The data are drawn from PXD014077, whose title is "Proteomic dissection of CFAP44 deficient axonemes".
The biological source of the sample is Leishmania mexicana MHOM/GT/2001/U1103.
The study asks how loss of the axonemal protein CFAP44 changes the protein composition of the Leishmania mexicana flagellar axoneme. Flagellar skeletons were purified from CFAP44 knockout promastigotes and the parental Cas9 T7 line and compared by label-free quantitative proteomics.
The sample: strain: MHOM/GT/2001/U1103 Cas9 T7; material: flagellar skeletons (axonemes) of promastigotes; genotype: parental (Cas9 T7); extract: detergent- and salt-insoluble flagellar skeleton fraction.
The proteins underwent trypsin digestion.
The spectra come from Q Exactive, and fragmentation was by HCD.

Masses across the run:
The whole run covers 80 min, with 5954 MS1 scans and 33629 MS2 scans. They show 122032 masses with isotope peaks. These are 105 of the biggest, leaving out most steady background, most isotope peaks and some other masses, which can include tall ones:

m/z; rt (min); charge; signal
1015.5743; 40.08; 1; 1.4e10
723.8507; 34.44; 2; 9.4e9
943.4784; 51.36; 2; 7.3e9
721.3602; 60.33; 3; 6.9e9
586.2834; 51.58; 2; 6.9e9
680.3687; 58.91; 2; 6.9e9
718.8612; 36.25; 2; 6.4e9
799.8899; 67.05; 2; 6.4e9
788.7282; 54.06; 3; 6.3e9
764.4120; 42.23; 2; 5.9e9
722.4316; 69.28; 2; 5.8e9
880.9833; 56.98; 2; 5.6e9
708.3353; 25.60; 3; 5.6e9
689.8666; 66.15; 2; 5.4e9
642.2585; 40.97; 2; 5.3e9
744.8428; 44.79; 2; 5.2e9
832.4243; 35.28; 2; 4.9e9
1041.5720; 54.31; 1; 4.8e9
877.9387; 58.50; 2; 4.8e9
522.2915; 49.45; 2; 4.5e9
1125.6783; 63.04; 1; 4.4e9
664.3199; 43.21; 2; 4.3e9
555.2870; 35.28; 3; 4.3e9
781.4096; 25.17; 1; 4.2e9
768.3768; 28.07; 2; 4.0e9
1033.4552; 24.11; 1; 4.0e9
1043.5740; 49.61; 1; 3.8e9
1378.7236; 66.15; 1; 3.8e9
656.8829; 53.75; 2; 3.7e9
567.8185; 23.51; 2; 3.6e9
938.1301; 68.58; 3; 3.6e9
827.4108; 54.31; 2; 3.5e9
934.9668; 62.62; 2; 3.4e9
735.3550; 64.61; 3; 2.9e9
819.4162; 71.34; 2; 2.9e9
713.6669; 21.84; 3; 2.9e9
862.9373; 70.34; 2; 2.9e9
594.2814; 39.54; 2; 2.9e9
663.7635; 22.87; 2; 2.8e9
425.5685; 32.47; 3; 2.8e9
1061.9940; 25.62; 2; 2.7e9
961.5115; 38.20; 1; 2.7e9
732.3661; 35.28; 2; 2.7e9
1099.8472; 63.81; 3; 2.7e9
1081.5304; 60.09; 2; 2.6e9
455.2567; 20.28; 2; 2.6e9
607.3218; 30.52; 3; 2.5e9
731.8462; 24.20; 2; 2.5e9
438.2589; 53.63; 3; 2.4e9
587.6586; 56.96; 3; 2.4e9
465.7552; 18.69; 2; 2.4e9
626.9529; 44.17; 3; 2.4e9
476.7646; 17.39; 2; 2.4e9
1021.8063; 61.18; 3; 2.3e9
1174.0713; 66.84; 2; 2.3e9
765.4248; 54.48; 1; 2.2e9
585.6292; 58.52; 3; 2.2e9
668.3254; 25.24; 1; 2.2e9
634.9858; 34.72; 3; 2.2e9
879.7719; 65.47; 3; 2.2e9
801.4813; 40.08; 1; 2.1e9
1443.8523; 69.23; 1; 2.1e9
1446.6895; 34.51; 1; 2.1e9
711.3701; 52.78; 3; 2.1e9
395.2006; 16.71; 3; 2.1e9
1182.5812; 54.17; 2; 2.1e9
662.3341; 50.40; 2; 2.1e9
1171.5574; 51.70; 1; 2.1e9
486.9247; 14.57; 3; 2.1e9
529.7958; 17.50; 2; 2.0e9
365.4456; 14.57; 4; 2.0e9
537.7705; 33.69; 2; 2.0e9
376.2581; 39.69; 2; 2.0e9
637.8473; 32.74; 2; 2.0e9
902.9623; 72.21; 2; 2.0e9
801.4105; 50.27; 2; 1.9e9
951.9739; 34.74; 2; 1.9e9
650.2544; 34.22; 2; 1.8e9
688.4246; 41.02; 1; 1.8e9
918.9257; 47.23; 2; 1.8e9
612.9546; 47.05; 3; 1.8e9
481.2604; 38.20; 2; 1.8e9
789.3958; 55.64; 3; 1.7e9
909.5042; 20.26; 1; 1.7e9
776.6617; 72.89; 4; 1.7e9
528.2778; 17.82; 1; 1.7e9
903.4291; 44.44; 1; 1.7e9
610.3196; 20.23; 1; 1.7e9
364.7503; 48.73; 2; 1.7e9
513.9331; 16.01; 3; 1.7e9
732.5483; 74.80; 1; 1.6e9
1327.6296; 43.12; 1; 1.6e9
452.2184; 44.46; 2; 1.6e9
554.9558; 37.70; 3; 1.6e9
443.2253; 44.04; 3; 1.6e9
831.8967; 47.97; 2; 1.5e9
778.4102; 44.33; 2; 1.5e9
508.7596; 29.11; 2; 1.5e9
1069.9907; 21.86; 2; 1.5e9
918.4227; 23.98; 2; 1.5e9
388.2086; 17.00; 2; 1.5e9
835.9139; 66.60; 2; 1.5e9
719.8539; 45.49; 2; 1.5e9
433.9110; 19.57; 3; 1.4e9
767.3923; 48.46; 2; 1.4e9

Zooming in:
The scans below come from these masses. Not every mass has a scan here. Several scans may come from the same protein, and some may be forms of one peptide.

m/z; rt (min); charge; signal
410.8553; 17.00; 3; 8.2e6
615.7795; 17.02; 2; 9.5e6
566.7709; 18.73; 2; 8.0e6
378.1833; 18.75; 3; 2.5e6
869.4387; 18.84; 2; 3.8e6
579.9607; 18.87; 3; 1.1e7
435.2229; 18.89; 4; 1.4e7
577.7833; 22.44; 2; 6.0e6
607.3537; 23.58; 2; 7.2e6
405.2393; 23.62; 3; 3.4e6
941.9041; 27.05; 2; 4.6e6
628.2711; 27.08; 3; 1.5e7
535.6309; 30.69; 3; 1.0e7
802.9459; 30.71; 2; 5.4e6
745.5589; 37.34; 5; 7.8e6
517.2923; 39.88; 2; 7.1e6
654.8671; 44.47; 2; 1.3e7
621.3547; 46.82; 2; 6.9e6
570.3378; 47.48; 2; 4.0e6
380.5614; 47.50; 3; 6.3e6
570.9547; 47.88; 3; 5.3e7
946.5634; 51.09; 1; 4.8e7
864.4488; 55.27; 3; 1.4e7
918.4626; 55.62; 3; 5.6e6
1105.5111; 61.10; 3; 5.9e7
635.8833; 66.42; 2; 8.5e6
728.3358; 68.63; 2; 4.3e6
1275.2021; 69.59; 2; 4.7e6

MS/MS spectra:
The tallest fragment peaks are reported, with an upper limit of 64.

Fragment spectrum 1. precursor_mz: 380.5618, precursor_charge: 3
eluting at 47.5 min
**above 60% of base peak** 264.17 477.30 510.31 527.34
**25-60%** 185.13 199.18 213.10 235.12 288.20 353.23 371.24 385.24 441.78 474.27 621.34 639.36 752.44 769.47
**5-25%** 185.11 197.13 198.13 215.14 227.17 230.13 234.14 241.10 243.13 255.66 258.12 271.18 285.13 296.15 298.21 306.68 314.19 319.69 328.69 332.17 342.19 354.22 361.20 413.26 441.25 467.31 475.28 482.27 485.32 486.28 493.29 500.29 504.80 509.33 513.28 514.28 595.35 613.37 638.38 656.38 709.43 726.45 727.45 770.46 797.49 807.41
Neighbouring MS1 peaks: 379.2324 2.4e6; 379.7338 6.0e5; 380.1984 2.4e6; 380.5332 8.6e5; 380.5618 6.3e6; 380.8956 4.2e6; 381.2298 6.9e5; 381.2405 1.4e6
Ion assignments: y(4) (527.34); y(4)++ (264.17); y(5) +E (656.38); y(5)++ (328.69); y(6) +L (769.47); y(6)++ (385.24); y(7)++ +I (441.78); y(8)++ +A (477.30); b(2) +WA (258.12); y(2)-NH3 (314.19); y(3)-NH3 (413.26); y(4)-H2O (509.33); y(4)-NH3 (510.31); y(4)-NH3++ (255.66); y(5)-H2O (638.38); y(5)-NH3 (639.36); y(5)-H2O++ (319.69); y(6)-NH3 (752.44); b(8)-H2O++ (474.27); a(2) (230.13); int. AI (185.13); int. PV (197.13); int. IL-CO (199.18); int. LE-CO (215.14); int. IL (227.17); int. LE (243.13); int. AIL (298.21); int. PVR (353.23); int. EPVR (482.27)
ID: WAILEPVRR, 99%

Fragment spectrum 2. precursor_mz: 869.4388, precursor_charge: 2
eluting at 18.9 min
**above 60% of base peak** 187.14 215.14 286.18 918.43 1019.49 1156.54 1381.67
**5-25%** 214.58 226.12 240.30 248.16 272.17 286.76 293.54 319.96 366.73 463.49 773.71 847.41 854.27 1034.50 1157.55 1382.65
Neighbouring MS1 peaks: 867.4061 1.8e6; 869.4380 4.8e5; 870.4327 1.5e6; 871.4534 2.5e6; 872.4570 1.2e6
Ion assignments: y(2) +PR (272.17); y(7) (847.41); y(8) +A (918.43); y(9) +T (1019.49); y(10) +H (1156.54); y(12) +PQ (1381.67); b(2) +TI (215.14); b(3) +A (286.18); a(2) (187.14); int. PQ (226.12)
ID: TIAAPQHTASYSHTPR, 99%

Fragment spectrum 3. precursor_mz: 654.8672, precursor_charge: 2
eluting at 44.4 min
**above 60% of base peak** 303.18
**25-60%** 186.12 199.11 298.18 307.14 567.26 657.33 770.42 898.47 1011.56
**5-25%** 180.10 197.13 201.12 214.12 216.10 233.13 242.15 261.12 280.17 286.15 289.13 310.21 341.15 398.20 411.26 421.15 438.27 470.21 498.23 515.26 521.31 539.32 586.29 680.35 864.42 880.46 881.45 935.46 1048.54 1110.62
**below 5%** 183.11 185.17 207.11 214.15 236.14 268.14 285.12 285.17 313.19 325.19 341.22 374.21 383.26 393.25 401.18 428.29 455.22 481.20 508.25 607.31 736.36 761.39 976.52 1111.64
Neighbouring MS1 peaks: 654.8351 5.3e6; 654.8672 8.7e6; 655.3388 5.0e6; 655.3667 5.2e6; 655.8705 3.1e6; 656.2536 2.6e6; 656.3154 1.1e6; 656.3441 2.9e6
Ion assignments: y(2) +QR (303.18); y(4) +PD (515.26); y(5) +A (586.29); y(6) +A (657.33); y(7) +I (770.42); y(8) +Q (898.47); y(9) +L (1011.56); y(10) +V (1110.62); b(2) +TP (199.11); b(3) +V (298.18); b(4) +L (411.26); b(5) +Q (539.32); y(2)-H2O (285.17); y(2)-NH3 (286.15); y(3)-NH3 (401.18); y(4)-NH3 (498.23); y(8)-H2O (880.46); y(8)-NH3 (881.45); b(3)-H2O (280.17); b(4)-H2O (393.25); b(5)-H2O (521.31); a(4) (383.26); int. PV (197.13); int. LQ-CO (214.15); int. LQ (242.15); int. PVL (310.21); int. QIA (313.19); int. PDQ (341.15); int. VLQ (341.22); int. PVLQ (438.27)
ID: TPVLQIAAPDQR, 99%

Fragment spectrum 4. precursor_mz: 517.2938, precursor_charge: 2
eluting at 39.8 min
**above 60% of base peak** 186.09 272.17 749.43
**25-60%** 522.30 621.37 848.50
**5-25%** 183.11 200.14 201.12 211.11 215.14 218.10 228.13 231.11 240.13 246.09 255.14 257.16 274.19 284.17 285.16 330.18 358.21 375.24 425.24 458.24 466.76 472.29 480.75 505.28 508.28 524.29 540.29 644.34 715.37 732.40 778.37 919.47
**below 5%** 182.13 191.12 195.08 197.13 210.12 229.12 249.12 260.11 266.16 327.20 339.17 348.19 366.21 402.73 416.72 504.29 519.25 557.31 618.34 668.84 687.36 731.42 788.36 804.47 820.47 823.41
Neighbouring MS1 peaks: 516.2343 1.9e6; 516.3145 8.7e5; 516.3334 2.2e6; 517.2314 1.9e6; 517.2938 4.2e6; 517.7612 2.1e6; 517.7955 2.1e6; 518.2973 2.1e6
Ion assignments: y(2) +VR (274.19); y(3) +T (375.24); y(4) +F (522.30); y(5) +V (621.37); y(6) +Q (749.43); y(7) +V (848.50); b(2) +GQ (186.09); b(3) +V (285.16); y(3)-NH3 (358.21); y(4)-H2O (504.29); y(4)-NH3 (505.28); y(6)-H2O (731.42); y(6)-NH3 (732.40); y(6)-H2O++ (366.21); a(3) (257.16); int. TV-H2O (183.11); int. QV-CO (200.14); int. TV (201.12); int. QV (228.13); int. FT-H2O (231.11); int. FT (249.12); int. VQV (327.20); int. VFT-H2O (330.18); int. VFT (348.19)
ID: GQVQVFTVR, 99%
Looks chimeric with: LGFAGDTVPR [z=2] - y(2) (272.17); y(4) (472.29); y(6) (644.34); y(7) (715.37); y(9) (919.47)

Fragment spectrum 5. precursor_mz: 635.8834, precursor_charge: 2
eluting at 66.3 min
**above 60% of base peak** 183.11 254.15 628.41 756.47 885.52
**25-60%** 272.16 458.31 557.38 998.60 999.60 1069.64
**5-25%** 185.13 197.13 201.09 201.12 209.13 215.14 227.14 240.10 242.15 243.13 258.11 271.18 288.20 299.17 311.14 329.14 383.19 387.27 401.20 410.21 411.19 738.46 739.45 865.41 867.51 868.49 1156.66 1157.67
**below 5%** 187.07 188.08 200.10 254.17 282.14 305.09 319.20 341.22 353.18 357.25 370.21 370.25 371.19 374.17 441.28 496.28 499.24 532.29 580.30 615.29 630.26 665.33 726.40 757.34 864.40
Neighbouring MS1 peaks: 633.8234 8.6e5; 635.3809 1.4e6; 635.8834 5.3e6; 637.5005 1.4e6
Ion assignments: y(2) +LR (288.20); y(3) +V (387.27); y(4) +A (458.31); y(5) +V (557.38); y(6) +A (628.41); y(7) +Q (756.47); y(8) +E (885.52); y(9) +L (998.60); y(10) +A (1069.64); y(11) +S (1156.66); b(2) +LS (201.12); b(3) +A (272.16); y(2)-NH3 (271.18); y(3)-NH3 (370.25); y(4)-NH3 (441.28); y(7)-NH3 (739.45); y(8)-H2O (867.51); y(8)-NH3 (868.49); b(2)-H2O (183.11); b(3)-H2O (254.15); int. AL (185.13); int. QA (200.10); int. LE-CO (215.14); int. EQ-H2O (240.10); int. AVA (242.15); int. LE (243.13); int. EQ (258.11); int. QAV (299.17); int. EQA-H2O (311.14); int. EQA (329.14); int. AVAV (341.22); int. LEQ-H2O (353.18); int. QAVA (370.21); int. LEQ (371.19); int. SALE (401.20); y(9) iso1 (999.60); y(11) iso1 (1157.67)
ID: LSALEQAVAVLR selected as M+1, 99%

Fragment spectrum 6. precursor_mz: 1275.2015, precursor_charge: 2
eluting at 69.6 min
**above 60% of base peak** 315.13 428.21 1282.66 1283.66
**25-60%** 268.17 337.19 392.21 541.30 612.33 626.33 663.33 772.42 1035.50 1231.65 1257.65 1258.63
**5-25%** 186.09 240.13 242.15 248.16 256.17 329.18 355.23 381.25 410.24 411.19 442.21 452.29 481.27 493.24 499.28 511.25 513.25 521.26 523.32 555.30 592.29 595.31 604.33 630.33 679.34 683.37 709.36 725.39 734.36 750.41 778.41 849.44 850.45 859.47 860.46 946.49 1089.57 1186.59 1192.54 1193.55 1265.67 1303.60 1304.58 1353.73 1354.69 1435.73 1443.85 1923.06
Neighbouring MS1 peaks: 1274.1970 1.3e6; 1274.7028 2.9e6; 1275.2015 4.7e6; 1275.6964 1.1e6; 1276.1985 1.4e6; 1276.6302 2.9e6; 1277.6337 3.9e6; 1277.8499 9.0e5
Ion assignments: y(2) +TK (248.16); y(6) (604.33); y(8) +PA (772.42); y(10) +SS (946.49); y(14) (1282.66); b(7) (630.33); b(5)-H2O (442.21); parent-NH3++ (1265.67); y(14) iso1 (1283.66)
ID: MGTVAVALPVALAAPPAASSPAVAADTK selected as M+2, 65%

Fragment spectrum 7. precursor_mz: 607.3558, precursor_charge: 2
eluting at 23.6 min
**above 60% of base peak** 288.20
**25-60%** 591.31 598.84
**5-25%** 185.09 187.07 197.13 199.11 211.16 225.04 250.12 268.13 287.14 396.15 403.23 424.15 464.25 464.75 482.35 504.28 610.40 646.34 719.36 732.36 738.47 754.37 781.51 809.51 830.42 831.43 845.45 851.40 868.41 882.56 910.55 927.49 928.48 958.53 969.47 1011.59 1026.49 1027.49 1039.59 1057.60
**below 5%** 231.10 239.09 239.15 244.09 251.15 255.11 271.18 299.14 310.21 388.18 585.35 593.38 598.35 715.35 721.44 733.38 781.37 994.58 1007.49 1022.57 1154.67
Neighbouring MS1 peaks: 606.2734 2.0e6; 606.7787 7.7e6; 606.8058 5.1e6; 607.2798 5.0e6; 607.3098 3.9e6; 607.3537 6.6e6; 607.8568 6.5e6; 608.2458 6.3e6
Ion assignments: y(6) (732.36); y(7) +L (845.45); y(8) +L (958.53); y(9) +V (1057.60); b(4) (482.35); b(5) +Q (610.40); b(6) +Q (738.47); b(7) +A (809.51); b(8) +T (910.55); b(9) +E (1039.59); y(2)-NH3 (287.14); y(3)-NH3 (388.18); y(6)-NH3 (715.35); b(2)-NH3 (239.15); b(5)-NH3 (593.38); b(6)-NH3 (721.44); b(9)-NH3 (1022.57); a(9) (1011.59); parent-H2O++ (598.35); parent-NH3++ (598.84)
ID: RVLLQQATER, 99%
Looks chimeric with: GEGTNYSTDIR [z=2] - b(2) (187.07); b(3) (244.09); y(2) (288.20); y(3) (403.23); y(4) (504.28); y(5) (591.31); y(6) (754.37); y(7) (868.41); y(9) (1026.49)

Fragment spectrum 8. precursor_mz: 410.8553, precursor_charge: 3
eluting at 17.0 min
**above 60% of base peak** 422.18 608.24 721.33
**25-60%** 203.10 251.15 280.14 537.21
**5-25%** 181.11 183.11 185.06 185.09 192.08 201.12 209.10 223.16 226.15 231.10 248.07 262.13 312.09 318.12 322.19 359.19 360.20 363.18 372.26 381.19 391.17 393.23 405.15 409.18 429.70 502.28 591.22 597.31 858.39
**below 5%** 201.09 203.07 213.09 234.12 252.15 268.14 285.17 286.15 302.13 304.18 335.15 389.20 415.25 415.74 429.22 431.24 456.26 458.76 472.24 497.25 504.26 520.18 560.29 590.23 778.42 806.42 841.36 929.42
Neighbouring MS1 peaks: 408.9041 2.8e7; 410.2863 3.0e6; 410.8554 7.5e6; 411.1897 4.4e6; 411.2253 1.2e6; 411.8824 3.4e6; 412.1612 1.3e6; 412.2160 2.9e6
Ion assignments: y(2) +C[+57.0215]R (335.15); y(3) +S (422.18); y(4) +D (537.21); y(5) +A (608.24); y(6) +L (721.33); y(7) +H (858.39); y(7)++ (429.70); y(8) +A (929.42); b(2) +TE (231.10); b(3) +A (302.13); y(2)-NH3 (318.12); y(3)-NH3 (405.15); y(4)-NH3 (520.18); y(5)-H2O (590.23); y(5)-NH3 (591.22); y(7)-NH3 (841.36); b(2)-H2O (213.09); a(2) (203.10); int. AH-CO (181.11); int. DS-H2O (185.06); int. EA (201.09); int. DS (203.07); int. AH (209.10); int. HL-CO (223.16); int. SC[+57.0215] (248.07); int. HL (251.15); int. AAH (280.14); int. AHL (322.19); int. AAHL (393.23); int. EAAH (409.18)
ID: TEAAHLADSC[+57.0215]R, 99%

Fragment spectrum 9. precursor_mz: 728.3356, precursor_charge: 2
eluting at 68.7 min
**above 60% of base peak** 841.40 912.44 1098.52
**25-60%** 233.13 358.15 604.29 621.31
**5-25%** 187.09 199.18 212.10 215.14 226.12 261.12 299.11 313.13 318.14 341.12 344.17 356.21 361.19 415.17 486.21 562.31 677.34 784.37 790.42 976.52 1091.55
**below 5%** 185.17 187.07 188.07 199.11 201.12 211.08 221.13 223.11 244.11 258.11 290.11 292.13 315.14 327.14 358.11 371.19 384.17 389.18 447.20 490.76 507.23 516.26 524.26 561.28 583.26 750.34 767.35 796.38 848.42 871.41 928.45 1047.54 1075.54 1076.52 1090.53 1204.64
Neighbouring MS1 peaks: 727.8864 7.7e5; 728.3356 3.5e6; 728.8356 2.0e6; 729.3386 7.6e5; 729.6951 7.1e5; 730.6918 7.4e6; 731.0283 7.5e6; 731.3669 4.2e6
Ion assignments: y(3) +YWR (524.26); y(4) +P (621.31); y(5) +Y (784.37); y(6) +G (841.40); y(7) +A (912.44); y(8) +W (1098.52); b(3) +NGW (358.15); y(2)-NH3 (344.17); y(3)-NH3 (507.23); y(4)-NH3 (604.29); y(5)-NH3 (767.35); b(3)-NH3 (341.12); int. YP-CO (233.13); int. GW (244.11); int. YP (261.12); int. AGY (292.13); int. WAG (315.14); int. GYP (318.14); int. PYW (447.20)
ID: NGWWAGYPYWR, 99%

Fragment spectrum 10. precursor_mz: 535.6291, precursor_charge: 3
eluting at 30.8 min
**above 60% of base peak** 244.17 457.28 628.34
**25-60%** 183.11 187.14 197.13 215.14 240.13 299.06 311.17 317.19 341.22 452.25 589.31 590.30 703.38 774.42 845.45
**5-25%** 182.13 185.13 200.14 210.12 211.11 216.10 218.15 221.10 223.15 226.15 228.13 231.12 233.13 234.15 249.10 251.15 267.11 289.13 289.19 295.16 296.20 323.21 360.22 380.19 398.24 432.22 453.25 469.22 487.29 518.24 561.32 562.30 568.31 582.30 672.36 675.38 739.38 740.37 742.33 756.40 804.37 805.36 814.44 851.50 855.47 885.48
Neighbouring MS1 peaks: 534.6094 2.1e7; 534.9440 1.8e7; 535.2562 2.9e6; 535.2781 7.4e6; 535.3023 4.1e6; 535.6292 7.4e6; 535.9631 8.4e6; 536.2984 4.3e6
Ion assignments: y(2) +AK (218.15); y(3) +A (289.19); y(4) +A (360.22); y(5) +P (457.28); y(7) +SQ (672.36); y(9) +AA (814.44); y(10) +A (885.48); y(12)++ +HI (568.31); b(2) +QV (228.13); b(3) +L (341.22); b(2)-H2O (210.12); b(2)-NH3 (211.11); b(3)-H2O (323.21); b(4)-H2O (452.25); b(5)-H2O (589.31); b(5)-NH3 (590.30); b(5)-H2O++ (295.16); b(6)-NH3 (703.38); b(7)-NH3 (774.42); b(8)-NH3 (845.45); a(2) (200.14); int. PAA (240.13); int. PAAA (311.17); int. LEH (380.19)
ID: QVLEHIAAASQPAAAK, 99%

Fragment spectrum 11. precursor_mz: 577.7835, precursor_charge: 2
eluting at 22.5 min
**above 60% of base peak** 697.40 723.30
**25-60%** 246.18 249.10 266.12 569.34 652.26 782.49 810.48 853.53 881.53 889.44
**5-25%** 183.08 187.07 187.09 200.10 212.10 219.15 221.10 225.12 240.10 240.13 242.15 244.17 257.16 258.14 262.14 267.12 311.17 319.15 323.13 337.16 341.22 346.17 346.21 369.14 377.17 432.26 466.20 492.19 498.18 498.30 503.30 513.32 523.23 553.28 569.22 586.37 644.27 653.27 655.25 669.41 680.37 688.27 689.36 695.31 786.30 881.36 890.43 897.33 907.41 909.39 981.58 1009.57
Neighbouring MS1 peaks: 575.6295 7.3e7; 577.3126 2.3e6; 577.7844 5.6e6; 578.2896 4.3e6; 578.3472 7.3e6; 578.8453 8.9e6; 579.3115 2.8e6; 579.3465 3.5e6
Ion assignments: y(2) +VK (246.18); y(3) +W (432.26); y(4) +A (503.30); y(6) +GE (689.36); y(8) +AE (889.44); b(2) +HQ (266.12); b(3) +A (337.16); b(4) +E (466.20); b(5) +G (523.23); b(7) +EA (723.30); b(8) +W (909.39); b(2)-NH3 (249.10); b(3)-H2O (319.15); a(7) (695.31)
ID: HQAEGEAWVK, 99%
Looks chimeric with: LQQMYDDDK [z=2] - b(2) (242.15); y(2) (262.14); y(3) (377.17); y(4) (492.19); y(5) (655.25); y(6) (786.30)

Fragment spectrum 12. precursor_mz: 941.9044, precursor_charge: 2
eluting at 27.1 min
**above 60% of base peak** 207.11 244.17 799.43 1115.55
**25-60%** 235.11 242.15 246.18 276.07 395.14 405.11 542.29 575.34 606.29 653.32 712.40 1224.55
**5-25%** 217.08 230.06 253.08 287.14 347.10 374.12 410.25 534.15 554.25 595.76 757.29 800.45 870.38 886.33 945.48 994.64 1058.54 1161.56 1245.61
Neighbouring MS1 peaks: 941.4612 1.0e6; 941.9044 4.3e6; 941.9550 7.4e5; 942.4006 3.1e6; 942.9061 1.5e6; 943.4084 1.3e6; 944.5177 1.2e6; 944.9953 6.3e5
Ion assignments: y(2) +VK (246.18); y(5) +SEL (575.34); y(6) +H (712.40); y(7) +S (799.43); y(9) +C[+57.0215]V (1058.54); y(10) +G (1115.55); b(2) +YA (235.11); b(3) +C[+57.0215] (395.14); a(2) (207.11); int. AC[+57.0215]D (347.10); int. DEE (374.12); int. C[+57.0215]DE (405.11); int. C[+57.0215]DEE (534.15)
ID: YAC[+57.0215]DEEGC[+57.0215]VSHSELVK, 99%

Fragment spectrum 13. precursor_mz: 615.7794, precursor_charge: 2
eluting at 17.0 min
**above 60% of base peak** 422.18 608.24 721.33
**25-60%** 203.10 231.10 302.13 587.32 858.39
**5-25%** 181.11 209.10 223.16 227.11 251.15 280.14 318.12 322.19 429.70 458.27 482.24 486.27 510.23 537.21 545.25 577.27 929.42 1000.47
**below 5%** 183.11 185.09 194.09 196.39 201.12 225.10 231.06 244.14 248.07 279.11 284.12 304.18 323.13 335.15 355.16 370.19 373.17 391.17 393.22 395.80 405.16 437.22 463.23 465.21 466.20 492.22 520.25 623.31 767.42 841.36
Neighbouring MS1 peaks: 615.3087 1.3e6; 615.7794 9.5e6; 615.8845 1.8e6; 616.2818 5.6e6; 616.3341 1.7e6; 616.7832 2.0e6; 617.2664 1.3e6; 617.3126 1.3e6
The same neutral mass as scan 8, at another charge and at about the same time. Shared peaks include scan 8's y(2), y(3), y(4), y(5), y(6), y(7), y(7)++ and y(8).
Ion assignments: y(2) +C[+57.0215]R (335.15); y(3) +S (422.18); y(4) +D (537.21); y(5) +A (608.24); y(6) +L (721.33); y(7) +H (858.39); y(7)++ (429.70); y(8) +A (929.42); y(8)++ (465.21); y(9) +A (1000.47); b(2) +TE (231.10); b(3) +A (302.13); b(4) +A (373.17); b(5) +H (510.23); b(6) +L (623.31); y(2)-NH3 (318.12); y(3)-NH3 (405.16); y(7)-NH3 (841.36); b(3)-H2O (284.12); b(4)-H2O (355.16); b(5)-H2O (492.22); a(2) (203.10); a(5) (482.24); int. AH-CO (181.11); int. AH (209.10); int. HL-CO (223.16); int. SC[+57.0215] (248.07); int. HL (251.15); int. AAH (280.14); int. AHL (322.19); int. AAHL (393.22); int. HLAD (437.22)
ID: TEAAHLADSC[+57.0215]R, 99%

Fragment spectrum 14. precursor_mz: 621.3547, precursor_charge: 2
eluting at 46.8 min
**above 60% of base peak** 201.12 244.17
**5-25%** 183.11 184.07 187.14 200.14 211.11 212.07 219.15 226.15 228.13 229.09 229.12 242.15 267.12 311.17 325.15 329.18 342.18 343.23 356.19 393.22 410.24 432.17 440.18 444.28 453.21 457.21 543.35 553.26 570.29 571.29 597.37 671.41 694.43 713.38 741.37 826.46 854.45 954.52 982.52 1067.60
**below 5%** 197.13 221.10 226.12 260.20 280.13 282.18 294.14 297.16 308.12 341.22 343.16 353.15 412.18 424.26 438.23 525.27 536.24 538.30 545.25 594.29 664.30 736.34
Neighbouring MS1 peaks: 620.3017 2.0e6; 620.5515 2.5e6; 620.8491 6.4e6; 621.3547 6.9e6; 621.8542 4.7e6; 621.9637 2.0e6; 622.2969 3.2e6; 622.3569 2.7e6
Ion assignments: y(2) +PK (244.17); y(3) +V (343.23); y(4) +T (444.28); y(5) +V (543.35); y(6) +Q (671.41); b(2) +DL (229.12); b(3) +N (343.16); b(4) +N (457.21); b(5) +L (570.29); y(2)-H2O (226.15); b(2)-H2O (211.11); b(3)-H2O (325.15); b(4)-NH3 (440.18); b(5)-NH3 (553.26); a(2) (201.12); int. VP (197.13); int. LN-CO (200.14); int. LN (228.13); int. NN (229.09); int. LQ (242.15); int. QVT-H2O (311.17); int. QVT (329.18); int. LQV (341.22); int. LNN (342.18); int. NLQ (356.19)
ID: DLNNLQVTVPK selected as M+1, 90%

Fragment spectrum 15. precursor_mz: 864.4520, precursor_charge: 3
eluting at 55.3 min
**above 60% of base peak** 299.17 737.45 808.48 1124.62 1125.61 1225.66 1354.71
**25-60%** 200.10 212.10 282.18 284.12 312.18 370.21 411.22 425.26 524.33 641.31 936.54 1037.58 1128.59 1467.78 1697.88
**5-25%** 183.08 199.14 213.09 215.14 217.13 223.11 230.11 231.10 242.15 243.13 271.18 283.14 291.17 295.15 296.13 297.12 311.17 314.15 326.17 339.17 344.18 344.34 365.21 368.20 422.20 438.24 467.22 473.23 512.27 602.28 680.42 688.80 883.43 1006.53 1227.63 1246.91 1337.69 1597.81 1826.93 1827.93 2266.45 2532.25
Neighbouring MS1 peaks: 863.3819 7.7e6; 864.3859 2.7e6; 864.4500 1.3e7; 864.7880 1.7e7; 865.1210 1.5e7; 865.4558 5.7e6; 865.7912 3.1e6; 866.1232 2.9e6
Ion assignments: y(2) +HR (312.18); y(3) +I (425.26); y(4) +V (524.33); y(6) +GV (680.42); y(7) +G (737.45); y(8) +A (808.48); y(9) +Q (936.54); y(10) +T (1037.58); y(11) +S (1124.62); y(12) +T (1225.66); y(13) +E (1354.71); y(14) +L (1467.78); y(16) +TE (1697.88); y(17) +E (1826.93); b(3) +GLQ (299.17); b(4) +A (370.21); y(2)-NH3 (295.15); y(13)-NH3 (1337.69); a(3) (271.18); int. VV (199.14); int. QA (200.10); int. NP (212.10); int. ET-H2O (213.09); int. LE-CO (215.14); int. TQ (230.11); int. ET (231.10); int. LQ (242.15); int. LE (243.13); int. PAL (282.18); int. ANP (283.14); int. QAN (314.15); int. LET-H2O (326.17); int. LET (344.18); int. PALE (411.22); int. LETE (473.23); int. PALET (512.27); int. PALETE (641.31); y(11) iso1 (1125.61); y(17) iso1 (1827.93)
ID: GLQANPALETELETSTQAGGVVIHR, 99%

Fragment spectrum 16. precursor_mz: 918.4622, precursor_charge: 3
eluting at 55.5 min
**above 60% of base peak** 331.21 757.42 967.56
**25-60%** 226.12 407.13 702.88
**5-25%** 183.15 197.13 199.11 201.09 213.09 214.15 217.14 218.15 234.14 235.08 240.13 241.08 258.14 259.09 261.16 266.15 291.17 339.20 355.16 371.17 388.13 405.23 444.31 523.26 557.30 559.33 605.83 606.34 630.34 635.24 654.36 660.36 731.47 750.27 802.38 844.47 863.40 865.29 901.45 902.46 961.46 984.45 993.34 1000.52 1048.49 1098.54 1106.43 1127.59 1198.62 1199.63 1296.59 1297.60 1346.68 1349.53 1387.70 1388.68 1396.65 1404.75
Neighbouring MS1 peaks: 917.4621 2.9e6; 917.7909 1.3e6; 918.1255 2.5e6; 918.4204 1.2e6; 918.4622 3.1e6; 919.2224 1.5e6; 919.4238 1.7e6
Ion assignments: y(3) +GVR (331.21); y(6) +TLD (660.36); y(7) +P (757.42); y(9) +PL (967.56); y(10) +C[+57.0215] (1127.59); y(11) +A (1198.62); b(2) +EA (201.09); b(8) (802.38); b(9) +V (901.45); b(10) +V (1000.52); int. AAP (240.13); int. C[+57.0215]PL (371.17); int. PAHV (405.23); y(11) iso1 (1199.63)
ID: EAAPQPAHVVSGSSSFAC[+57.0215]PLPTLDGVR selected as M+3, 90%

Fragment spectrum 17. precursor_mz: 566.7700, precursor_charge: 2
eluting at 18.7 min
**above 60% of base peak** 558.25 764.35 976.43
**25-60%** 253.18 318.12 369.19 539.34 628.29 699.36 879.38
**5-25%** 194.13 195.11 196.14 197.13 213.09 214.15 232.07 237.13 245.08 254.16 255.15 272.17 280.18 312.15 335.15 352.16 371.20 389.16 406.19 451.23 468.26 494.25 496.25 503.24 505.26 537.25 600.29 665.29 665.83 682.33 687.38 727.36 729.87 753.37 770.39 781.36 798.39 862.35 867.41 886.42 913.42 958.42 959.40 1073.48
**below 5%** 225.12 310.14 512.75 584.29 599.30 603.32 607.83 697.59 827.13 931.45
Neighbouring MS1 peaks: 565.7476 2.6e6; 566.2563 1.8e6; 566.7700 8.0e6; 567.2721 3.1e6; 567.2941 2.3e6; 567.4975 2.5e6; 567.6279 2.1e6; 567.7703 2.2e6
Ion assignments: y(2) +C[+57.0215]R (335.15); y(3) +A (406.19); y(4) +V (505.26); y(5) +C[+57.0215] (665.29); y(6) +V (764.35); y(7) +D (879.38); y(8) +P (976.43); b(2) +RP (254.16); b(3) +D (369.19); b(4) +V (468.26); b(5) +C[+57.0215] (628.29); b(6) +V (727.36); b(7) +A (798.39); b(8) +C[+57.0215] (958.42); y(2)-NH3 (318.12); y(3)-NH3 (389.16); y(7)-NH3 (862.35); y(8)-NH3 (959.40); b(2)-NH3 (237.13); b(3)-NH3 (352.16); b(4)-NH3 (451.23); b(7)-NH3 (781.36); a(5) (600.29); a(6) (699.36); a(7) (770.39); parent-NH3++ (558.25); int. PD (213.09); int. AC[+57.0215] (232.07); int. PDV (312.15)
ID: RPDVC[+57.0215]VAC[+57.0215]R, 99%

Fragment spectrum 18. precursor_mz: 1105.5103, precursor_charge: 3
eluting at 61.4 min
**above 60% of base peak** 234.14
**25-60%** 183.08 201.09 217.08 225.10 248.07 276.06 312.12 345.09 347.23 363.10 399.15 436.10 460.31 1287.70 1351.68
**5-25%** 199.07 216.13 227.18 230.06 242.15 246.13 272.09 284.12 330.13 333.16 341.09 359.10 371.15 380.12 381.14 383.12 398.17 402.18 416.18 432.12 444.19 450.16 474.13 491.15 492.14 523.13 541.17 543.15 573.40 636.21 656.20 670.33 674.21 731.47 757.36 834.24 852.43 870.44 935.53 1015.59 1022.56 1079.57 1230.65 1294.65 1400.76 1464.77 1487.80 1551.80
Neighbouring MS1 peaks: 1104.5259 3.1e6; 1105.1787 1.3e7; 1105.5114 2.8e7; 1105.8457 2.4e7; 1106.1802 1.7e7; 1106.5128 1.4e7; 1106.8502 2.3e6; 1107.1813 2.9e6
Ion assignments: none made
ID: unknown
Several fragments fit a peptide of similar m/z: EAESC[+57.0215]DC[+57.0215]LQGFQLSHSLGGGTGSGM[+15.9949]GTLLISK [z=3] - b(2) (201.09); y(2) (234.14); b(3) (330.13); y(3) (347.23); y(4) (460.31); y(5) (573.40); y(7) (731.47); y(9) (935.53); y(10) (1022.56); y(11) (1079.57); y(15) (1351.68); y(16) (1464.77); y(17) (1551.80)

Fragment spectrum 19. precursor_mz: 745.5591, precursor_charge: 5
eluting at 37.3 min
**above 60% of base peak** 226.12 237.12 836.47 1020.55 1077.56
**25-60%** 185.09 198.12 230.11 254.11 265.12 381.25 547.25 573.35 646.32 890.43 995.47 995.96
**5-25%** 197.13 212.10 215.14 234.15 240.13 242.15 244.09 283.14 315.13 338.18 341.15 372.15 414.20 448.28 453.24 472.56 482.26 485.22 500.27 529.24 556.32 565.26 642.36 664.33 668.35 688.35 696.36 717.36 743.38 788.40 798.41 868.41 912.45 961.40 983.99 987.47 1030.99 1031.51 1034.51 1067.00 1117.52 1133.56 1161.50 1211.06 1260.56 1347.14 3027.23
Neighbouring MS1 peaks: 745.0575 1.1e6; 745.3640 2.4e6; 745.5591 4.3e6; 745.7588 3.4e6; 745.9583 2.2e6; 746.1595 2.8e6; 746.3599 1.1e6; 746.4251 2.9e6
Ion assignments: y(4) (573.35); y(16)++ (995.47); y(17)++ +A (1030.99); y(21)++ (1211.06); b(2) +TY (265.12); b(6) (565.26); b(7) +V (664.33); b(11) (1031.51); y(4)-NH3 (556.32); b(6)-H2O (547.25); b(7)-H2O (646.32); b(8)-H2O (717.36); b(9)-H2O (788.40); a(2) (237.12); int. AGT-H2O (212.10); int. AGT (230.11); int. AAP (240.13); int. AVA (242.15); y(16)++ iso1 (995.96)
ID: TYAGTAVAAPQPSSSTTAAPIHAFHAC[+57.0215]HC[+57.0215]ADELRR selected as M+1, 60%

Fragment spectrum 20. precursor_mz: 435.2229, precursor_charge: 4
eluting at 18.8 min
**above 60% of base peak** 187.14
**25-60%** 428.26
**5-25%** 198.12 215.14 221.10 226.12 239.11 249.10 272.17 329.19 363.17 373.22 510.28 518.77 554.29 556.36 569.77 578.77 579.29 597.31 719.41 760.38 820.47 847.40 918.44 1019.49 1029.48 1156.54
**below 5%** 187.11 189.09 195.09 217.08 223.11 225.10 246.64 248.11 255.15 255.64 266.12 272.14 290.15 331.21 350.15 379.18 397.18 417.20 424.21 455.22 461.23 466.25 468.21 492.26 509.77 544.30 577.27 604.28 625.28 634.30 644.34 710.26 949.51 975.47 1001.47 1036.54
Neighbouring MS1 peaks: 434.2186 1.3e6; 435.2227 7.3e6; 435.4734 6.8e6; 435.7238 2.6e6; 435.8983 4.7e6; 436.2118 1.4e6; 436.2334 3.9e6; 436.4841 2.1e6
The same neutral mass as scan 2, at another charge and at about the same time. Recurring here: that scan's b(2), y(2), y(7), y(8), y(9) and y(10).
Ion assignments: y(2) +PR (272.17); y(3) +T (373.22); y(4) +H (510.28); y(4)++ (255.64); y(5) +S (597.31); y(6) +Y (760.38); y(7) +S (847.40); y(7)++ (424.21); y(8) +A (918.44); y(9) +T (1019.49); y(10) +H (1156.54); y(10)++ (578.77); y(12)+++ +PQ (461.23); b(2) +TI (215.14); y(2)-NH3 (255.15); y(4)-H2O (492.26); y(4)-H2O++ (246.64); y(5)-H2O++ (290.15); y(9)-H2O (1001.47); y(10)-H2O++ (569.77); y(11)-NH3++ (634.30); a(2) (187.14); int. PQ-CO (198.12); int. HT-H2O (221.10); int. SH (225.10); int. PQ (226.12); int. HT (239.11); int. QH (266.12); int. PQH (363.17); int. HTAS (397.18)
ID: TIAAPQHTASYSHTPR, 99%
Looks chimeric with: TPASETYKPVGR [z=3] - y(3) (331.21); y(4) (428.26); y(5) (556.36); y(7) (820.47); y(8) (949.51); y(9) (1036.54)

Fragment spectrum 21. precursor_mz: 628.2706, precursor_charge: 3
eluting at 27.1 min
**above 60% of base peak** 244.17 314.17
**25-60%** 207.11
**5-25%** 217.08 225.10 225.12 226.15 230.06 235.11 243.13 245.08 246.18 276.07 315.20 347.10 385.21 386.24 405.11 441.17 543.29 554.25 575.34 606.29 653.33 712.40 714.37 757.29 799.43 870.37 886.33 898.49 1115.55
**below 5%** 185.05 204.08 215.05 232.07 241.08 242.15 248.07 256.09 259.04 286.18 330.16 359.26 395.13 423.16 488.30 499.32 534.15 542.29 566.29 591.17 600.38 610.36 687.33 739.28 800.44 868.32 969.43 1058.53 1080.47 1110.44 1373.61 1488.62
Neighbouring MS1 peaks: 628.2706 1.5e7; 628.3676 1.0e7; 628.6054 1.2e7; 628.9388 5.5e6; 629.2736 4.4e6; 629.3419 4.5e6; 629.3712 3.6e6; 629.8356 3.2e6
The same neutral mass as scan 12, at another charge and at about the same time. Shared peaks include scan 12's b(2), b(3), y(2), y(5), y(6), y(7), y(9) and y(10).
Ion assignments: y(2) +VK (246.18); y(3) +L (359.26); y(4) +E (488.30); y(5) +S (575.34); y(6) +H (712.40); y(7) +S (799.43); y(8) +V (898.49); y(9) +C[+57.0215] (1058.53); y(10) +G (1115.55); y(12) +EE (1373.61); y(12)++ (687.33); b(2) +YA (235.11); b(3) +C[+57.0215] (395.13); a(2) (207.11); int. SEL (330.16); int. AC[+57.0215]D (347.10); int. C[+57.0215]DE (405.11); int. SHSE (441.17); int. C[+57.0215]DEE (534.15)
ID: YAC[+57.0215]DEEGC[+57.0215]VSHSELVK, 99%

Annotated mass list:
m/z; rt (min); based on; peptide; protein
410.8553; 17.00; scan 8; TEAAHLADSC[+57.0215]R; Uncharacterized protein (E9AUT6)
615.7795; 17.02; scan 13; TEAAHLADSC[+57.0215]R; Uncharacterized protein (E9AUT6)
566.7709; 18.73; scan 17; RPDVC[+57.0215]VAC[+57.0215]R; Uncharacterized protein (E9AUT6)
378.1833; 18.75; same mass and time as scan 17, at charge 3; RPDVC[+57.0215]VAC[+57.0215]R; Uncharacterized protein (E9AUT6)
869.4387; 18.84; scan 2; TIAAPQHTASYSHTPR; Uncharacterized protein (E9AUT6)
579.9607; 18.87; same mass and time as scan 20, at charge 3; TIAAPQHTASYSHTPR; Uncharacterized protein (E9AUT6)
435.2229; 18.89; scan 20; TIAAPQHTASYSHTPR; Uncharacterized protein (E9AUT6)
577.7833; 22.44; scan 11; HQAEGEAWVK; Uncharacterized protein (E9AX41)
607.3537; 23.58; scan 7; RVLLQQATER; Uncharacterized protein (E9AZ53)
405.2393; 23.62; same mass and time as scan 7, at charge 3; RVLLQQATER; Uncharacterized protein (E9AZ53)
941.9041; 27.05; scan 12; YAC[+57.0215]DEEGC[+57.0215]VSHSELVK; Uncharacterized protein (E9AX41)
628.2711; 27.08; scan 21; YAC[+57.0215]DEEGC[+57.0215]VSHSELVK; Uncharacterized protein (E9AX41)
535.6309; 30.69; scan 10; QVLEHIAAASQPAAAK; Uncharacterized protein (E9AUT6)
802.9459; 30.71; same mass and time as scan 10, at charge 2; QVLEHIAAASQPAAAK; Uncharacterized protein (E9AUT6)
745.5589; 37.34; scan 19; TYAGTAVAAPQPSSSTTAAPIHAFHAC[+57.0215]HC[+57.0215]ADELRR selected as M+1 (uncertain); Uncharacterized protein (E9AX41), if the peptide is right
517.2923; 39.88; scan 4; GQVQVFTVR; Uncharacterized protein (E9AX41)
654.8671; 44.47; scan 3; TPVLQIAAPDQR; Uncharacterized protein (E9AZ53)
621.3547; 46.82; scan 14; DLNNLQVTVPK selected as M+1; 40S ribosomal protein S4 (E9APE6)
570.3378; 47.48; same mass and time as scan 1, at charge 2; WAILEPVRR; Uncharacterized protein (E9AX41)
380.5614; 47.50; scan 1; WAILEPVRR; Uncharacterized protein (E9AX41)
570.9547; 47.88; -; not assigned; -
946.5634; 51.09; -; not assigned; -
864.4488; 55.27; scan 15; GLQANPALETELETSTQAGGVVIHR; Uncharacterized protein (E9AX41)
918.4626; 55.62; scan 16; EAAPQPAHVVSGSSSFAC[+57.0215]PLPTLDGVR selected as M+3; Uncharacterized protein (E9AX41)
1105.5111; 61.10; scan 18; not assigned; -
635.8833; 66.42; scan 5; LSALEQAVAVLR selected as M+1; Uncharacterized protein (E9AZ53)
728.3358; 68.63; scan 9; NGWWAGYPYWR; Uncharacterized protein (E9AJY0)
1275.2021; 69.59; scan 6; MGTVAVALPVALAAPPAASSPAVAADTK selected as M+2 (uncertain); Uncharacterized protein (E9AZ53), if the peptide is right

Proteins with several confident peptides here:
- Scans 1, 4, 11, 12, 15, 16 and 21: 6 peptides of Uncharacterized protein (LMXM_24_1950, E9AX41). These scans cover residues 10-25, 248-256, 328-354, 424-448, 591-600 and 691-699 of its 791 residues. Scan 19 may belong here too.
- Scans 2, 8, 10, 13, 17 and 20: 4 peptides of Uncharacterized protein (LMXM_20_1470, E9AUT6). These scans cover residues 158-173, 358-377 and 386-401 of its 587 residues.
- Scans 3, 5 and 7: 3 peptides of Uncharacterized protein (LMXM_27_1490, E9AZ53). These scans cover residues 420-431, 446-455 and 497-508 of its 701 residues. Scan 6 may belong here too.